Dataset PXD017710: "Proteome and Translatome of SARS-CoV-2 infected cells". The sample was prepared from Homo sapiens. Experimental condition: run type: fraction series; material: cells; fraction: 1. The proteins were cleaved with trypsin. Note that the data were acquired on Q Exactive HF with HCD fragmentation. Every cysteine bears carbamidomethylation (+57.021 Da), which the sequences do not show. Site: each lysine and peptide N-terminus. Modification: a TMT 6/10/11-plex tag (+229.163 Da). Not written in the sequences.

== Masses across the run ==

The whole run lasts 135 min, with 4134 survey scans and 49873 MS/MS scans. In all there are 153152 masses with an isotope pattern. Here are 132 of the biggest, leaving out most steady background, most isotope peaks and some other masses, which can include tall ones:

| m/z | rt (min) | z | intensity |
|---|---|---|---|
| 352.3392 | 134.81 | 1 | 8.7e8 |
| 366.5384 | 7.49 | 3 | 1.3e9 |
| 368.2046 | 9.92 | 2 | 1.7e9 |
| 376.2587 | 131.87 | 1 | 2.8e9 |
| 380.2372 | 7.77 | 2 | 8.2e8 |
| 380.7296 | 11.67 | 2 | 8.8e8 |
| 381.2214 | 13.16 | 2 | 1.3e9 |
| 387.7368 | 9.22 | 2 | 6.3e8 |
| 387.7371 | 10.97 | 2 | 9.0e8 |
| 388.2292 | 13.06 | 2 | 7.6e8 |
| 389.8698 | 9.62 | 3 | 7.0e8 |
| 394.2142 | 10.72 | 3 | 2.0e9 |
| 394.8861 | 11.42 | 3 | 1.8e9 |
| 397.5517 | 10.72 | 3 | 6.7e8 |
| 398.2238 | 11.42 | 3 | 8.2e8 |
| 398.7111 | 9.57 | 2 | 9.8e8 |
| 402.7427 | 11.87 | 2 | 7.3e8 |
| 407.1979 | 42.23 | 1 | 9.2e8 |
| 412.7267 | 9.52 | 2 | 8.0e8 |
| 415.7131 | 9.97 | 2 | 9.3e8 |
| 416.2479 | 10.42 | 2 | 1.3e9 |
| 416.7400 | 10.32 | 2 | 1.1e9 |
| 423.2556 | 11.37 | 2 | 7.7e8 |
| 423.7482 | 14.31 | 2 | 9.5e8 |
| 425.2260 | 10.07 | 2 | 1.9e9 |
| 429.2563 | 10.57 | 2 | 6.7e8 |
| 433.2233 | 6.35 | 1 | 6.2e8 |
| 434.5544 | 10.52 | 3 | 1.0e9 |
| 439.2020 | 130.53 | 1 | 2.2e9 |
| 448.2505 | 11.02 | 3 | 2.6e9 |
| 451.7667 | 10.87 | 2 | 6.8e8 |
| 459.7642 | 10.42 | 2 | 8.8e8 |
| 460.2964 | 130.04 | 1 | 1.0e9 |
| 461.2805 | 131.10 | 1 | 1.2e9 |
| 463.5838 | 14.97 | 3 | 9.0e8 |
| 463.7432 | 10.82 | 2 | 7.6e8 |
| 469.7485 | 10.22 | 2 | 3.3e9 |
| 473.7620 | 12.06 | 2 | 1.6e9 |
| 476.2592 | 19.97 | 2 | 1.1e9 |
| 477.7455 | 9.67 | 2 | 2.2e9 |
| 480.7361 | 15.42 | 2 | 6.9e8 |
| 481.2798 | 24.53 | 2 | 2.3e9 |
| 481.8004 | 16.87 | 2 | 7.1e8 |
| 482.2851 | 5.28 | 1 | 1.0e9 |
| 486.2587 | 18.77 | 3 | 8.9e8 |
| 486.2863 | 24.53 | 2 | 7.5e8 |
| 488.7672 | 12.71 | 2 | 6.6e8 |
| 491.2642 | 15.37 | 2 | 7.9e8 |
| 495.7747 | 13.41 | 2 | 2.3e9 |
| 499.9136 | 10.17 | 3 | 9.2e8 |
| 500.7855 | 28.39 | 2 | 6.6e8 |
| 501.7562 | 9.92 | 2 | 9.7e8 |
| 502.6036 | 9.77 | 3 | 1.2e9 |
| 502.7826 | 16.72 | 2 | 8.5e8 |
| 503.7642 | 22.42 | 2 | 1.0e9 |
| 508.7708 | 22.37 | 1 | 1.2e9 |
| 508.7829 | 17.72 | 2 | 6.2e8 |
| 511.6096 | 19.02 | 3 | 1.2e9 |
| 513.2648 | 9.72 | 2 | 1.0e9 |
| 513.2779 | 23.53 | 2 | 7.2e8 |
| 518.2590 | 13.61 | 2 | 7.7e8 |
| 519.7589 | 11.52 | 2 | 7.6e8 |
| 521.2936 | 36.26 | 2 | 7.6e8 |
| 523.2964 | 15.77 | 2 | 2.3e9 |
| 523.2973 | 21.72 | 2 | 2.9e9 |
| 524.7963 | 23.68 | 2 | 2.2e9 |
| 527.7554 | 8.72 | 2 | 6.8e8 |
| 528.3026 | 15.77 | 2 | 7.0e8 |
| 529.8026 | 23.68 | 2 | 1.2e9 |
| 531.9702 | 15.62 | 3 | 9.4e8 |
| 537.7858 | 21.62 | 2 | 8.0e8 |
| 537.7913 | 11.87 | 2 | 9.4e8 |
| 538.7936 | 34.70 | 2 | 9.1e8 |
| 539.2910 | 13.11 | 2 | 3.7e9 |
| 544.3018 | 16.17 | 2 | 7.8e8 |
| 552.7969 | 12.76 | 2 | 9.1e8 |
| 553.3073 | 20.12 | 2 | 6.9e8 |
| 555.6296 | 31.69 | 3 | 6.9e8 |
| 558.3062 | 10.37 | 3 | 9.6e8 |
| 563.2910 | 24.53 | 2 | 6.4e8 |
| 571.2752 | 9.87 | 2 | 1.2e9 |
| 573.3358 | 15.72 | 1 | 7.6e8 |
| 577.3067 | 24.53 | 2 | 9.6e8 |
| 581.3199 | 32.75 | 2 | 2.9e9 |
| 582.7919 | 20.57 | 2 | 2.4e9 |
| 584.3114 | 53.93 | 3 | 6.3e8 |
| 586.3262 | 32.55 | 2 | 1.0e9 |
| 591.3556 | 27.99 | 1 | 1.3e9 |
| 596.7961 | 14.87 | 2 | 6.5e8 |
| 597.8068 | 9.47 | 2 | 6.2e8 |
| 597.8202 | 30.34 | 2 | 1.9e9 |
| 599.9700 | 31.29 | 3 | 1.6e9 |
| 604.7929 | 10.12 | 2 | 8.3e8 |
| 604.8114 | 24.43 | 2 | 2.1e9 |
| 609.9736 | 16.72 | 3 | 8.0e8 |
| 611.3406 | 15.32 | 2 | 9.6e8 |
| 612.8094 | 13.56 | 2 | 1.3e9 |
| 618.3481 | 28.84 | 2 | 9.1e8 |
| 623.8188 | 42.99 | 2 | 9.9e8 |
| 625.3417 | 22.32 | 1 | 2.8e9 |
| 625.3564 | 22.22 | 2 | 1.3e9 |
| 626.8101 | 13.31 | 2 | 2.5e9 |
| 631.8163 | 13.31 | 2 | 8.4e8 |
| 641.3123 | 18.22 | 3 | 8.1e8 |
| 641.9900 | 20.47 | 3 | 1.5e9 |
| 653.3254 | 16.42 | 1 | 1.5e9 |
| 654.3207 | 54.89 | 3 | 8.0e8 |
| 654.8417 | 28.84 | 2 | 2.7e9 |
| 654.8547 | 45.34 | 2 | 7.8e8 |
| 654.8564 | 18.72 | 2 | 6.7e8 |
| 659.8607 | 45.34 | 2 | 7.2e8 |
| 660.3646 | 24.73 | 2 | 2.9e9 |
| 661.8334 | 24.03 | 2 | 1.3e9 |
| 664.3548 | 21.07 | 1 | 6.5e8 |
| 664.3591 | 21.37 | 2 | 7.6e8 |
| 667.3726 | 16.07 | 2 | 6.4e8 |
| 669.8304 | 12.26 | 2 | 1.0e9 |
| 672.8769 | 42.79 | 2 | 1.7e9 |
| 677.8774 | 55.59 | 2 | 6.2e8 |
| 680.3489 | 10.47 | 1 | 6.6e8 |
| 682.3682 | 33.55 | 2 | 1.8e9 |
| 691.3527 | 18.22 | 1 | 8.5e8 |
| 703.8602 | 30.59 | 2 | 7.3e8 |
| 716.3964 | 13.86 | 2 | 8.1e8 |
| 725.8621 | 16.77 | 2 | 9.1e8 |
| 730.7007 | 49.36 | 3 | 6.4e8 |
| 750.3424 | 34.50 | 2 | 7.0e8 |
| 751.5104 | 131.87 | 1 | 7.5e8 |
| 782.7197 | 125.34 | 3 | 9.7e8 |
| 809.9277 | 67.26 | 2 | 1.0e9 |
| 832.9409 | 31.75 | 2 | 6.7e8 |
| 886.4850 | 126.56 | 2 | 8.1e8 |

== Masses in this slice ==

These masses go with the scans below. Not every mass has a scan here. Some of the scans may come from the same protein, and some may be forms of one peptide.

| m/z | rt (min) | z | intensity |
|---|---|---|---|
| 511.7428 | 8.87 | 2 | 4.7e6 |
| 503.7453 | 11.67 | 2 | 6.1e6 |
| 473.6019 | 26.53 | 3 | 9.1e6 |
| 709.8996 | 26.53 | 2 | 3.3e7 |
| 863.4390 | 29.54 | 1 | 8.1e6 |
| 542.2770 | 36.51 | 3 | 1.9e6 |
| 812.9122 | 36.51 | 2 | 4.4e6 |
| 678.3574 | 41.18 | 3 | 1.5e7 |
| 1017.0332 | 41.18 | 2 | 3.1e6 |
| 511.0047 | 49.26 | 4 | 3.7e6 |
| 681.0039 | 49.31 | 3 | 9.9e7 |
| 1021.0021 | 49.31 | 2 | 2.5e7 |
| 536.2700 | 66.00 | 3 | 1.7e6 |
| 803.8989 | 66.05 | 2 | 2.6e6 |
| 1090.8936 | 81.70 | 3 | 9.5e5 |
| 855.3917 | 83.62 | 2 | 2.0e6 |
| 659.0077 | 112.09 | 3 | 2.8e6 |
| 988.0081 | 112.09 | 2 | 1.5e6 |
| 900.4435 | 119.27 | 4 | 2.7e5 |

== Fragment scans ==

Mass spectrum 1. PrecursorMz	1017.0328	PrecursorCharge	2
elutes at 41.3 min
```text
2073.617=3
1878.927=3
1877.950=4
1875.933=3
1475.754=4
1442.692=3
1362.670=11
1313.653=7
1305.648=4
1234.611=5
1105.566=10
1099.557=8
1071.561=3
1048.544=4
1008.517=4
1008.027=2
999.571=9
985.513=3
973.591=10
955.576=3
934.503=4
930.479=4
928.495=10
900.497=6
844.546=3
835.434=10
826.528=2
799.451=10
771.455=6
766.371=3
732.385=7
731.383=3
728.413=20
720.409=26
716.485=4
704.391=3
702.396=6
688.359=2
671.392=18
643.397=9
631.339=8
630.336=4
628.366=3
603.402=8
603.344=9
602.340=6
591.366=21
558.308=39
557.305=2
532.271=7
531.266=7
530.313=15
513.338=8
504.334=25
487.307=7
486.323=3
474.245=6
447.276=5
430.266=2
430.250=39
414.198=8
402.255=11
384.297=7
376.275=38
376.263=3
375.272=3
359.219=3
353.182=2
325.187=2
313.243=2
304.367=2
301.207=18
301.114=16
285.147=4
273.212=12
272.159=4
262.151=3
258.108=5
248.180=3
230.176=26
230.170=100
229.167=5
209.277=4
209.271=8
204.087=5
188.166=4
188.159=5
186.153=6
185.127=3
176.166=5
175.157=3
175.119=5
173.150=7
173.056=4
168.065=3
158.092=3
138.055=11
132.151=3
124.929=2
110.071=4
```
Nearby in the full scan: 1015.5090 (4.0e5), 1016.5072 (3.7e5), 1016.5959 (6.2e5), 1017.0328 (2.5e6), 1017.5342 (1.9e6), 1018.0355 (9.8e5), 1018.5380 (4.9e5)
Candidate: AEQLGAEGNVDESQK
Confidence in the match: confident
Next best: nothing close
Peak assignments:
m/z 376.275: y1
m/z 504.334: y2
m/z 591.366: y3
m/z 720.409: y4
m/z 835.434: y5
m/z 934.503: y6
m/z 1048.544: y7
m/z 1105.566: y8
m/z 1234.611: y9
m/z 1305.648: y10
m/z 1362.670: y11
m/z 1475.754: y12
m/z 301.207: b1
m/z 430.250: b2
m/z 558.308: b3
m/z 671.392: b4
m/z 728.413: b5
m/z 799.451: b6
m/z 928.495: b7
m/z 985.513: b8
m/z 1099.557: b9
m/z 1313.653: b11
m/z 1442.692: b12
m/z 486.323: y2-18
m/z 487.307: y2-17
m/z 702.396: y4-18
m/z 273.212: a1
m/z 402.255: a2
m/z 530.313: a3
m/z 643.397: a4
m/z 771.455: a6
m/z 900.497: a7
m/z 1071.561: a9
m/z 1008.027: precursor-18^2+
m/z 1008.517: precursor-17^2+
m/z 258.108: internal-EQ
m/z 301.114: internal-EGN
m/z 230.170: cleaved tag

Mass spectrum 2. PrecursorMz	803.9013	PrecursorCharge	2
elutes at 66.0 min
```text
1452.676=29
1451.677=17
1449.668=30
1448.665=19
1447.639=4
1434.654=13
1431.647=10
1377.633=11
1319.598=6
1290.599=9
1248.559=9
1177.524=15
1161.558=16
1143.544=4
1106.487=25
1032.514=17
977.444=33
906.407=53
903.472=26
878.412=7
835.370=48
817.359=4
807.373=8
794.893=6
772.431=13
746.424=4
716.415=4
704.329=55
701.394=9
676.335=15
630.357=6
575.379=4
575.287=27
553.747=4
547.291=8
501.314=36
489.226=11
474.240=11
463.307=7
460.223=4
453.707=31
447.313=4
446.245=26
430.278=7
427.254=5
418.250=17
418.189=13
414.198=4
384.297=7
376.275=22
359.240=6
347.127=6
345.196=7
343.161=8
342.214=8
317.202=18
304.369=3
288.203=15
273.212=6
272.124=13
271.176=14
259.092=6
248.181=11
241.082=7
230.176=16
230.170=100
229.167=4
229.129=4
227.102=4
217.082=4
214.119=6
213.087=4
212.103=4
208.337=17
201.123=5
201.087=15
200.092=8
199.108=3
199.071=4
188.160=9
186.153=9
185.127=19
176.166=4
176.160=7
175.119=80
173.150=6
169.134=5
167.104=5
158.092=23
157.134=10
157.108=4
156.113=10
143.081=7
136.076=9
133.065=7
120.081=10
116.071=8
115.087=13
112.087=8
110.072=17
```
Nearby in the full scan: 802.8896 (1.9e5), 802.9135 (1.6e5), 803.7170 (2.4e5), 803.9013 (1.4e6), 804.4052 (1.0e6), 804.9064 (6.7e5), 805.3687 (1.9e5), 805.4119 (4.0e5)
Candidate: SEEEMAAEAAALR
Confidence in the match: confident
Next best: nothing close
Peak assignments:
m/z 175.119: y1
m/z 288.203: y2
m/z 359.240: y3
m/z 430.278: y4
m/z 501.314: y5
m/z 630.357: y6
m/z 701.394: y7
m/z 772.431: y8
m/z 903.472: y9
m/z 1032.514: y10
m/z 1161.558: y11
m/z 1290.599: y12
m/z 317.202: b1
m/z 446.245: b2
m/z 575.287: b3
m/z 704.329: b4
m/z 835.370: b5
m/z 906.407: b6
m/z 977.444: b7
m/z 1106.487: b8
m/z 1177.524: b9
m/z 1248.559: b10
m/z 1319.598: b11
m/z 157.108: y1-18
m/z 158.092: y1-17
m/z 271.176: y2-17
m/z 342.214: y3-17
m/z 1143.544: y11-18
m/z 817.359: b5-18
m/z 418.250: a2
m/z 547.291: a3
m/z 676.335: a4
m/z 807.373: a5
m/z 878.412: a6
m/z 794.893: precursor-18^2+
m/z 115.087: internal-AA-28
m/z 143.081: internal-AA
m/z 157.134: internal-AL-28
m/z 185.127: internal-AL
m/z 201.087: internal-AE
m/z 214.119: internal-AAA
m/z 241.082: internal-EE-18
m/z 259.092: internal-EE
m/z 272.124: internal-AAE
m/z 343.161: internal-AAEA
m/z 112.087: immonium R-17
m/z 230.170: cleaved tag

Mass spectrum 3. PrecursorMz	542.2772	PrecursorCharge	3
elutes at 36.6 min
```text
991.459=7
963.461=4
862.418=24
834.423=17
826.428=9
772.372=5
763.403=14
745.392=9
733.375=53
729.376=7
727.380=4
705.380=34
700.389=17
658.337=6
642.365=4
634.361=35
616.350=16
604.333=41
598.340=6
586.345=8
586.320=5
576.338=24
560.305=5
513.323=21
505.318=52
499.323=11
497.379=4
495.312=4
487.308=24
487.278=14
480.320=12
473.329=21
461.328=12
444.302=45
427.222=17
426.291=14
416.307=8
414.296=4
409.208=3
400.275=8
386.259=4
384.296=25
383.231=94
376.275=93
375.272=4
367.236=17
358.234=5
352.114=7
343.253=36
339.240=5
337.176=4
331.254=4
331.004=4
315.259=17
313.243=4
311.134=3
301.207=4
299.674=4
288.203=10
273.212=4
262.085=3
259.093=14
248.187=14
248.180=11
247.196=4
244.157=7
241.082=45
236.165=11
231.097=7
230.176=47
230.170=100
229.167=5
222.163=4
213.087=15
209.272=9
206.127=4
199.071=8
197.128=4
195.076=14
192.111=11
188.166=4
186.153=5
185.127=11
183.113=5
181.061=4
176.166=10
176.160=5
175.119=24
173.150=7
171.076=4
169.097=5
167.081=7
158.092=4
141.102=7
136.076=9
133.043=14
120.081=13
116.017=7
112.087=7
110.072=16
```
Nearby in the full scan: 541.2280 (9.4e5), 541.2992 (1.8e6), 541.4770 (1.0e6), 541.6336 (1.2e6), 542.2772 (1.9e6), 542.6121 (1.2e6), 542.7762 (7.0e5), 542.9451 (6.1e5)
Candidate: LTCEEEEEK
Confidence in the match: confident
Next best: nothing close
Peak assignments:
m/z 376.275: y1
m/z 505.318: y2
m/z 634.361: y3
m/z 763.403: y4
m/z 343.253: b1
m/z 444.302: b2
m/z 604.333: b3
m/z 733.375: b4
m/z 862.418: b5
m/z 991.459: b6
m/z 487.308: y2-18
m/z 244.157: y2-18^2+
m/z 616.350: y3-18
m/z 745.392: y4-18
m/z 426.291: b2-18
m/z 586.320: b3-18
m/z 315.259: a1
m/z 416.307: a2
m/z 576.338: a3
m/z 705.380: a4
m/z 834.423: a5
m/z 963.461: a6
m/z 133.043: immonium C(cam)
m/z 230.170: cleaved tag

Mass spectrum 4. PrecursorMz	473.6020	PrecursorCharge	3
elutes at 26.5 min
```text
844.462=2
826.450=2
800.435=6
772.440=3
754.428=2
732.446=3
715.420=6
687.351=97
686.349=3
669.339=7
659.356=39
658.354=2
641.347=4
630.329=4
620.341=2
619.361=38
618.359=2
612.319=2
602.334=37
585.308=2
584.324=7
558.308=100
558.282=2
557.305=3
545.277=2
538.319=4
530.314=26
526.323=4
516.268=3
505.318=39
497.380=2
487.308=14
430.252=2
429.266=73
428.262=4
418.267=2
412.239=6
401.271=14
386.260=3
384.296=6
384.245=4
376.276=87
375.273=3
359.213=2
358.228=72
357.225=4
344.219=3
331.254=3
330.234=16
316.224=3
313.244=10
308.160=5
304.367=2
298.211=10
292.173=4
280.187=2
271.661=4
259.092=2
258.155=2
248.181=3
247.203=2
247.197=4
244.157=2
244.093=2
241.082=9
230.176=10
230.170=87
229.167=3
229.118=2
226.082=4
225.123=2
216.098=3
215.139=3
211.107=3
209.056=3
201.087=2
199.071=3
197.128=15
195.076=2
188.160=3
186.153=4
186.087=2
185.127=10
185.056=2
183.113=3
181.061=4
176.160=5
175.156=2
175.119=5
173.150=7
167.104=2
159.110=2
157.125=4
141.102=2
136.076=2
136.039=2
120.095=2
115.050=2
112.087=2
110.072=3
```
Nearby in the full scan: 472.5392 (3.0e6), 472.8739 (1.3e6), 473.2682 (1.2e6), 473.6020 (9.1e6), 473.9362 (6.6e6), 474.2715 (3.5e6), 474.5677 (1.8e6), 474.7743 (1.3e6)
Candidate: QAEELNEK
Confidence in the match: confident
Next best: nothing close
Peak assignments:
m/z 376.276: y1
m/z 505.318: y2
m/z 619.361: y3
m/z 732.446: y4
m/z 358.228: b1
m/z 429.266: b2
m/z 558.308: b3
m/z 687.351: b4
m/z 800.435: b5
m/z 487.308: y2-18
m/z 244.157: y2-18^2+
m/z 602.334: y3-17
m/z 715.420: y4-17
m/z 844.462: y5-17
m/z 412.239: b2-17
m/z 669.339: b4-18
m/z 330.234: a1
m/z 401.271: a2
m/z 530.314: a3
m/z 659.356: a4
m/z 772.440: a5
m/z 201.087: internal-AE
m/z 216.098: internal-NE-28
m/z 226.082: internal-NE-18
m/z 241.082: internal-EE-18
m/z 244.093: internal-NE
m/z 259.092: internal-EE
m/z 230.170: cleaved tag

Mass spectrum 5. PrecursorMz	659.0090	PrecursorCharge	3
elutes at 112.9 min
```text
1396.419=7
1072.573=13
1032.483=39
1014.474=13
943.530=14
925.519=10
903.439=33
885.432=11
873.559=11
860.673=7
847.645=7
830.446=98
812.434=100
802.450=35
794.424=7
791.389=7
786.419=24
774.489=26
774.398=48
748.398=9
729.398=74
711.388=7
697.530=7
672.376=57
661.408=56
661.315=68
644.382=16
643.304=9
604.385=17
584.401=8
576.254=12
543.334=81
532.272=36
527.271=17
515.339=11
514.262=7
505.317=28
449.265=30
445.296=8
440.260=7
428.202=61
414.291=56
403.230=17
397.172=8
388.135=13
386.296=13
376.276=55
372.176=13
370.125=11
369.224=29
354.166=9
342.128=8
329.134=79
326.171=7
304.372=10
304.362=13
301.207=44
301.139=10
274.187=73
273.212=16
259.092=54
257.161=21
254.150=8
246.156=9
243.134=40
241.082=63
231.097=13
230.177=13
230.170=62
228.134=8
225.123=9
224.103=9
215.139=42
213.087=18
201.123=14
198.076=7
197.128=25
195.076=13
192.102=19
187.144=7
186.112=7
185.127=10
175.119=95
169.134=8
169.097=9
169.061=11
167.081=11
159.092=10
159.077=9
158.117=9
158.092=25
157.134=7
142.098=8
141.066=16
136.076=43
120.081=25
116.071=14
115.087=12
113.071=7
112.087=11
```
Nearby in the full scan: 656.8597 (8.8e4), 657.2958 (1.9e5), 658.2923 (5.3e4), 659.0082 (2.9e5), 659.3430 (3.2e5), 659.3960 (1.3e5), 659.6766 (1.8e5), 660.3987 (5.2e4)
Candidate: AIEEGTLEEIEEEVR
Confidence in the match: confident
Next best: nothing close
Peak assignments:
m/z 175.119: y1
m/z 274.187: y2
m/z 403.230: y3
m/z 532.272: y4
m/z 661.315: y5
m/z 774.398: y6
m/z 903.439: y7
m/z 1032.483: y8
m/z 301.207: b1
m/z 414.291: b2
m/z 543.334: b3
m/z 672.376: b4
m/z 729.398: b5
m/z 830.446: b6
m/z 943.530: b7
m/z 1072.573: b8
m/z 158.092: y1-17
m/z 257.161: y2-17
m/z 514.262: y4-18
m/z 643.304: y5-18
m/z 885.432: y7-18
m/z 1014.474: y8-18
m/z 711.388: b5-18
m/z 812.434: b6-18
m/z 925.519: b7-18
m/z 273.212: a1
m/z 386.296: a2
m/z 515.339: a3
m/z 644.382: a4
m/z 802.450: a6
m/z 141.066: internal-GT-18
m/z 159.077: internal-GT
m/z 187.144: internal-TL-28
m/z 197.128: internal-TL-18
m/z 215.139: internal-TL
m/z 225.123: internal-IE-18
m/z 231.097: internal-EE-28
m/z 241.082: internal-EE-18
m/z 243.134: internal-IE
m/z 259.092: internal-EE
m/z 354.166: internal-IEE-18
m/z 370.125: internal-EEE-18
m/z 372.176: internal-IEE
m/z 388.135: internal-EEE
m/z 112.087: immonium R-17
m/z 230.170: cleaved tag

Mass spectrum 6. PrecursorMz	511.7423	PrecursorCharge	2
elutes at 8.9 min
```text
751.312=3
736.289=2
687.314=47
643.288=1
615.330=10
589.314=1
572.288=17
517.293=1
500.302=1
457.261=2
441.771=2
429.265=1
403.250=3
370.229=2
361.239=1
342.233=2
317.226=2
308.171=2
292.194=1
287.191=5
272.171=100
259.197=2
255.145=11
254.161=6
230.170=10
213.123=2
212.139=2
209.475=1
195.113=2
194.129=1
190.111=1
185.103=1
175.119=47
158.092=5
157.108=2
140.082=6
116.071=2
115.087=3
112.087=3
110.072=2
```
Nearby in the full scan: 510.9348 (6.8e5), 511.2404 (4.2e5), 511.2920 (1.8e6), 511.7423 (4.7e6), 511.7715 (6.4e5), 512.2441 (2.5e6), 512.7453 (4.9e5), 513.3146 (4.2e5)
Candidate: GM[Oxidation]SDDPR
Confidence in the match: probable
Next best: nothing close
Peak assignments:
m/z 175.119: y1
m/z 272.171: y2
m/z 736.289: y6
m/z 287.191: b1
m/z 751.312: b5
m/z 157.108: y1-18
m/z 158.092: y1-17
m/z 254.161: y2-18
m/z 255.145: y2-17
m/z 370.229: b2-64
m/z 457.261: b3-64
m/z 572.288: b4-64
m/z 687.314: b5-64
m/z 259.197: a1
m/z 112.087: immonium R-17
m/z 230.170: cleaved tag

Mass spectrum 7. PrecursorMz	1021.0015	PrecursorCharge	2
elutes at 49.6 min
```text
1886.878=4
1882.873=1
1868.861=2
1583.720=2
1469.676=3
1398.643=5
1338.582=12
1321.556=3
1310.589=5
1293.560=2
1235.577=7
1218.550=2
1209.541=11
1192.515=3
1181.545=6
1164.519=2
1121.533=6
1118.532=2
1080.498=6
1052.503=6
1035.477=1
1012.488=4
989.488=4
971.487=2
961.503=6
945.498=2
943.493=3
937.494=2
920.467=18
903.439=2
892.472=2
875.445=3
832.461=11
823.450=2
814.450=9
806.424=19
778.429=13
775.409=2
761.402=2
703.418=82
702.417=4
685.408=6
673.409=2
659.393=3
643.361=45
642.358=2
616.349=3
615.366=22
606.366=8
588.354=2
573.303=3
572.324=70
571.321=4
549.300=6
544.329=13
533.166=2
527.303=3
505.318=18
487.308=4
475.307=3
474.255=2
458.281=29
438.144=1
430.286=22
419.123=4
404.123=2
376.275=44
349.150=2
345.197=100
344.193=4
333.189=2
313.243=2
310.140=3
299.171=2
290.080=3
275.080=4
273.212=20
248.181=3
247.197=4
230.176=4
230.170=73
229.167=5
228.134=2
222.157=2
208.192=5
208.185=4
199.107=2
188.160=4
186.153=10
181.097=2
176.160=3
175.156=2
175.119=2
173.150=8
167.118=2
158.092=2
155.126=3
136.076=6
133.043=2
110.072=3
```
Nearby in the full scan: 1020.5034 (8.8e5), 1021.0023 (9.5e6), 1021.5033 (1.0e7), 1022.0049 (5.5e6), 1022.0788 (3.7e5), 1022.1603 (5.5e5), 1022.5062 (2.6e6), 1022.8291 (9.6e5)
Candidate: DINAYNCEEPTEK
Confidence in the match: confident
Next best: nothing close
Peak assignments:
m/z 376.275: y1
m/z 505.318: y2
m/z 606.366: y3
m/z 703.418: y4
m/z 832.461: y5
m/z 961.503: y6
m/z 1121.533: y7
m/z 1235.577: y8
m/z 1398.643: y9
m/z 1469.676: y10
m/z 1583.720: y11
m/z 345.197: b1
m/z 458.281: b2
m/z 572.324: b3
m/z 643.361: b4
m/z 806.424: b5
m/z 920.467: b6
m/z 1080.498: b7
m/z 1209.541: b8
m/z 1338.582: b9
m/z 487.308: y2-18
m/z 588.354: y3-18
m/z 685.408: y4-18
m/z 814.450: y5-18
m/z 943.493: y6-18
m/z 1218.550: y8-17
m/z 903.439: b6-17
m/z 1192.515: b8-17
m/z 1321.556: b9-17
m/z 430.286: a2
m/z 544.329: a3
m/z 615.366: a4
m/z 778.429: a5
m/z 892.472: a6
m/z 1052.503: a7
m/z 1181.545: a8
m/z 1310.589: a9
m/z 1012.488: precursor-17^2+
m/z 181.097: internal-PT-18
m/z 199.107: internal-PT
m/z 228.134: internal-IN
m/z 275.080: internal-NC
m/z 290.080: internal-CE
m/z 299.171: internal-INA
m/z 349.150: internal-NAY
m/z 404.123: internal-NCE
m/z 419.123: internal-CEE
m/z 438.144: internal-YNC
m/z 533.166: internal-NCEE
m/z 133.043: immonium C(cam)
m/z 136.076: immonium Y
m/z 230.170: cleaved tag

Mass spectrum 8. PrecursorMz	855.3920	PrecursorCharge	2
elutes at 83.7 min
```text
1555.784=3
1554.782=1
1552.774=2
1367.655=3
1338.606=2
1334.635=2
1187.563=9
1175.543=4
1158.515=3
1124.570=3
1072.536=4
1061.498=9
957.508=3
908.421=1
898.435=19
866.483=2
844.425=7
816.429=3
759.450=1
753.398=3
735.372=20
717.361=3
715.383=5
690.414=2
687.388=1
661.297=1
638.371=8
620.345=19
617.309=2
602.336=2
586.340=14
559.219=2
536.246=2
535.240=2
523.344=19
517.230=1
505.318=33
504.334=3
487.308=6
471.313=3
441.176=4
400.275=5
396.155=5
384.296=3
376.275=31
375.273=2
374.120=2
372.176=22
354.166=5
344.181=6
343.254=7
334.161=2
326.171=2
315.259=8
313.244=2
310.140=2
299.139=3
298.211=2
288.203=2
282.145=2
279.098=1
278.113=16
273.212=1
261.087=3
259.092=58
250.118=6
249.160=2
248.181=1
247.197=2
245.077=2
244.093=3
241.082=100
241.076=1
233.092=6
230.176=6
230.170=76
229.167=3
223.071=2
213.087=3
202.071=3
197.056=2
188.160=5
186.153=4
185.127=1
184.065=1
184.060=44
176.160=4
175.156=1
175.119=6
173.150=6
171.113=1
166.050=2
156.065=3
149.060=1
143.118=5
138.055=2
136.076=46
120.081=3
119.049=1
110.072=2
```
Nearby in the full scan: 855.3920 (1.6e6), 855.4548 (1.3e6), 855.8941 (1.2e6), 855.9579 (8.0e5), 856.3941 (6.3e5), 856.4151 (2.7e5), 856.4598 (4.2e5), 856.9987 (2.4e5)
Candidate: no reliable match
Some peaks fit a peptide that may have been co-isolated: IGADEEIDDFK, 2+, precursor 855.45. Ions: y1 376.275, b2 400.275, b3 471.313, y2 523.344, b4 586.340, y3 638.371, b5 715.383, y4 753.398, b6 844.425, y5 866.483, b7 957.508, b8 1072.536, y7 1124.570, b9 1187.563, b10 1334.635, y10 1367.655

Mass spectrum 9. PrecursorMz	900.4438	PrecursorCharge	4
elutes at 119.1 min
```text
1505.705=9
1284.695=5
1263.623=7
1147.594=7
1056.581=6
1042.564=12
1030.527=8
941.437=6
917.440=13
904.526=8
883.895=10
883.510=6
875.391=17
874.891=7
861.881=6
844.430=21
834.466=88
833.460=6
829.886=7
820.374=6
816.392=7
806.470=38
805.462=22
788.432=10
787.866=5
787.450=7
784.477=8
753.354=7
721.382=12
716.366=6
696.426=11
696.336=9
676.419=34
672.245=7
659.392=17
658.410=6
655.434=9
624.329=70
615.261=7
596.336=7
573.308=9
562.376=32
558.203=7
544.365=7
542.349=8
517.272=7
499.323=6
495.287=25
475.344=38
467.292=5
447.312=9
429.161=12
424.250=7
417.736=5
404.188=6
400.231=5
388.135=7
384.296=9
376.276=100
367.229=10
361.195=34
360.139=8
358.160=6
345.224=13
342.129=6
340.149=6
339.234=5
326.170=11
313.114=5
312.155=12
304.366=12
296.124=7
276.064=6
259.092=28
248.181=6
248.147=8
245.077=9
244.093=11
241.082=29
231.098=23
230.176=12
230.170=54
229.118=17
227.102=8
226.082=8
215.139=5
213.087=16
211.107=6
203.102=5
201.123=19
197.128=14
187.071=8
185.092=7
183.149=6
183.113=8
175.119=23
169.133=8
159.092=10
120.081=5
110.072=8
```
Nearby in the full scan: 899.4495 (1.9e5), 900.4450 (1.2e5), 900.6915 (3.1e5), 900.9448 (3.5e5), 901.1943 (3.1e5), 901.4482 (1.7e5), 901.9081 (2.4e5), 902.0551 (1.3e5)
Candidate: HGAEPLPSEDENCTLVEVTEEEVENSVK
Confidence in the match: confident
Next best: nothing close
Peak assignments:
m/z 376.276: y1
m/z 475.344: y2
m/z 562.376: y3
m/z 676.419: y4
m/z 805.462: y5
m/z 904.526: y6
m/z 367.229: b1
m/z 424.250: b2
m/z 495.287: b3
m/z 248.147: b3^2+
m/z 624.329: b4
m/z 721.382: b5
m/z 361.195: b5^2+
m/z 834.466: b6
m/z 417.736: b6^2+
m/z 1147.594: b9
m/z 696.336: b11^2+
m/z 1505.705: b12
m/z 753.354: b12^2+
m/z 883.895: b14^2+
m/z 544.365: y3-18
m/z 658.410: y4-18
m/z 659.392: y4-17
m/z 787.450: y5-18
m/z 788.432: y5-17
m/z 874.891: b14-18^2+
m/z 339.234: a1
m/z 467.292: a3
m/z 596.336: a4
m/z 806.470: a6
m/z 183.113: internal-VT-18
m/z 185.092: internal-PS
m/z 197.128: internal-TL-18
m/z 201.123: internal-VT
m/z 203.102: internal-TE-28
m/z 211.107: internal-VE-18
m/z 213.087: internal-TE-18
m/z 215.139: internal-TL
m/z 226.082: internal-EN-18
m/z 227.102: internal-EP
m/z 229.118: internal-VE
m/z 231.098: internal-TE
m/z 241.082: internal-EE-18
m/z 244.093: internal-EN
m/z 245.077: internal-ED
m/z 259.092: internal-EE
m/z 340.149: internal-EEV-18
m/z 342.129: internal-TEE-18
m/z 358.160: internal-EEV
m/z 360.139: internal-TEE
m/z 388.135: internal-EEE
m/z 429.161: internal-PSED
m/z 558.203: internal-PSEDE
m/z 672.245: internal-PSEDEN
m/z 110.072: immonium H
m/z 230.170: cleaved tag

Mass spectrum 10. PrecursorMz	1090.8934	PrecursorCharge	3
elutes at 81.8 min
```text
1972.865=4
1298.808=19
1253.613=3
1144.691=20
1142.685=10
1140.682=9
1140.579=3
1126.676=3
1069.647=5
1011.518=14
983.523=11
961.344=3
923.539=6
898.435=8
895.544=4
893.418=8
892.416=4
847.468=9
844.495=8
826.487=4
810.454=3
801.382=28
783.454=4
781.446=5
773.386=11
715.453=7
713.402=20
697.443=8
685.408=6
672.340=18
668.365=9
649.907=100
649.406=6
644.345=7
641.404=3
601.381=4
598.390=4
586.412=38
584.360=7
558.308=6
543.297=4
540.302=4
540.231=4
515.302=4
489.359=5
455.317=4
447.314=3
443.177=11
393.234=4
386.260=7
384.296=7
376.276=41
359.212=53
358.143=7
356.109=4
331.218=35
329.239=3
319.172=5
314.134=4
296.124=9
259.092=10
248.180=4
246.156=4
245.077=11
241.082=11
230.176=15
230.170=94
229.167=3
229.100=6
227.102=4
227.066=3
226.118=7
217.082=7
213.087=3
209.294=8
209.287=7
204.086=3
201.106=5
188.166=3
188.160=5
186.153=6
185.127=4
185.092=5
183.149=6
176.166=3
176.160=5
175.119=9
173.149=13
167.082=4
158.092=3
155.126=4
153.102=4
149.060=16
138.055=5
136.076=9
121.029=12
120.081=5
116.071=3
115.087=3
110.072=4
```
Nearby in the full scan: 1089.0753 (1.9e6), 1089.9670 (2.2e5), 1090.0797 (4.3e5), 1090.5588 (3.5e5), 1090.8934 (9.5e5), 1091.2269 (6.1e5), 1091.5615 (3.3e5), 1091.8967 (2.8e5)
Candidate: EPSEEPLPMETEEEDPKEEPIK via the M+1 peak
Confidence in the match: confident
Next best: nothing close
Peak assignments:
m/z 376.276: y1
m/z 489.359: y2
m/z 586.412: y3
m/z 715.453: y4
m/z 844.495: y5
m/z 601.381: y6^2+
m/z 1298.808: y7
m/z 649.907: y7^2+
m/z 359.212: b1
m/z 543.297: b3
m/z 672.340: b4
m/z 801.382: b5
m/z 898.435: b6
m/z 1011.518: b7
m/z 697.443: y4-18
m/z 826.487: y5-18
m/z 331.218: a1
m/z 515.302: a3
m/z 644.345: a4
m/z 773.386: a5
m/z 983.523: a7
m/z 296.124: internal-PSE-18
m/z 314.134: internal-PSE
m/z 358.143: internal-PME
m/z 443.177: internal-PSEE
m/z 540.231: internal-PSEEP
m/z 584.360: internal-PKE
m/z 713.402: internal-PKEE
m/z 810.454: internal-PKEEP
m/z 923.539: internal-PKEEPI
m/z 230.170: cleaved tag

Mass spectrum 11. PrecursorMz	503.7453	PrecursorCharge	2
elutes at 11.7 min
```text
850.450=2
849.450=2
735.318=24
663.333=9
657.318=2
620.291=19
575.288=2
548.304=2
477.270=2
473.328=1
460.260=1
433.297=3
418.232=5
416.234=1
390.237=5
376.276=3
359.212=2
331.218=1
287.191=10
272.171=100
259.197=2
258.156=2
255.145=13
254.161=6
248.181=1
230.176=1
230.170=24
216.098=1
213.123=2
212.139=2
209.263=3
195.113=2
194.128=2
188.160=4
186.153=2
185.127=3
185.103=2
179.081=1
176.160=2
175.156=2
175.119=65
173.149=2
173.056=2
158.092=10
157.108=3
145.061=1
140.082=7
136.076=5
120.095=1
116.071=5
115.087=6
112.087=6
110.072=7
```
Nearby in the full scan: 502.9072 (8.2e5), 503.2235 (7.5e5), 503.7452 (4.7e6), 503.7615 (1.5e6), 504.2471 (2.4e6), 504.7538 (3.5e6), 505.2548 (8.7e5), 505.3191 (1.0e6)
Compared with scan 6, the neutral mass is about 15.99 Da lighter. Shared peaks include scan 6's b1, y1 and y2. Moved by the same mass: scan 6's b5 to 735.318.
Candidate: GMSDDPR
Confidence in the match: probable
Next best: nothing close
Peak assignments:
m/z 175.119: y1
m/z 272.171: y2
m/z 287.191: b1
m/z 418.232: b2
m/z 620.291: b4
m/z 735.318: b5
m/z 157.108: y1-18
m/z 158.092: y1-17
m/z 254.161: y2-18
m/z 255.145: y2-17
m/z 259.197: a1
m/z 390.237: a2
m/z 477.270: a3
m/z 112.087: immonium R-17
m/z 230.170: cleaved tag

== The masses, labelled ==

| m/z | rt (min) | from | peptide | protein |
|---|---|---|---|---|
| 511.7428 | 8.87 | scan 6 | GM[Oxidation]SDDPR | SMARCA4 |
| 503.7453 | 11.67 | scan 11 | GMSDDPR | SMARCA4 |
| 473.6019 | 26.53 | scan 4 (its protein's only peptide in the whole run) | QAEELNEK | RECQL (rests on one peptide) |
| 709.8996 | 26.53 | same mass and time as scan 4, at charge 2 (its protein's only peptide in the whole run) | QAEELNEK | RECQL (rests on one peptide) |
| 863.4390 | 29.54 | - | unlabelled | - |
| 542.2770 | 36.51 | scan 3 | LTCEEEEEK | SMARCA4 (or a close relative) |
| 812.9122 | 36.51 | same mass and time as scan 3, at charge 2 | LTCEEEEEK | SMARCA4 (or a close relative) |
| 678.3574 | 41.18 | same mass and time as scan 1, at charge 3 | AEQLGAEGNVDESQK | LUC7L |
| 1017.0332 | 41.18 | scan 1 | AEQLGAEGNVDESQK | LUC7L |
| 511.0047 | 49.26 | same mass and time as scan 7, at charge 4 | DINAYNCEEPTEK | PRDX6 |
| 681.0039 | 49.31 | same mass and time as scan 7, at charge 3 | DINAYNCEEPTEK | PRDX6 |
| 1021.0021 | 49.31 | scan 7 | DINAYNCEEPTEK | PRDX6 |
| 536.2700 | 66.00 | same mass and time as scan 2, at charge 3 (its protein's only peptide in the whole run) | SEEEMAAEAAALR | FHIT (rests on one peptide) |
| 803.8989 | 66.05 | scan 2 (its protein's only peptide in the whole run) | SEEEMAAEAAALR | FHIT (rests on one peptide) |
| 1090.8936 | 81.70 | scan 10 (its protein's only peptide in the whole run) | EPSEEPLPMETEEEDPKEEPIK via the M+1 peak | TCERG1 (rests on one peptide) |
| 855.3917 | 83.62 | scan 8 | unlabelled | - |
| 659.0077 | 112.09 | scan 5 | AIEEGTLEEIEEEVR | SMARCA4 |
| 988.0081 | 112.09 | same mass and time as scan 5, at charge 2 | AIEEGTLEEIEEEVR | SMARCA4 |
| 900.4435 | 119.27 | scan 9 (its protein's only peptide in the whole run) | HGAEPLPSEDENCTLVEVTEEEVENSVK | CAMKK2 (rests on one peptide) |

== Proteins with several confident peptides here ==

- Scans 3, 5, 6 and 11: 3 peptides of SWI/SNF-related matrix-associated actin-dependent regulator of chromatin subfamily A member 4 (SMARCA4, P51532). These scans cover residues 83-89, 1357-1365 and 1391-1405 of its 1647 residues. 1 of the peptides could also come from a close relative.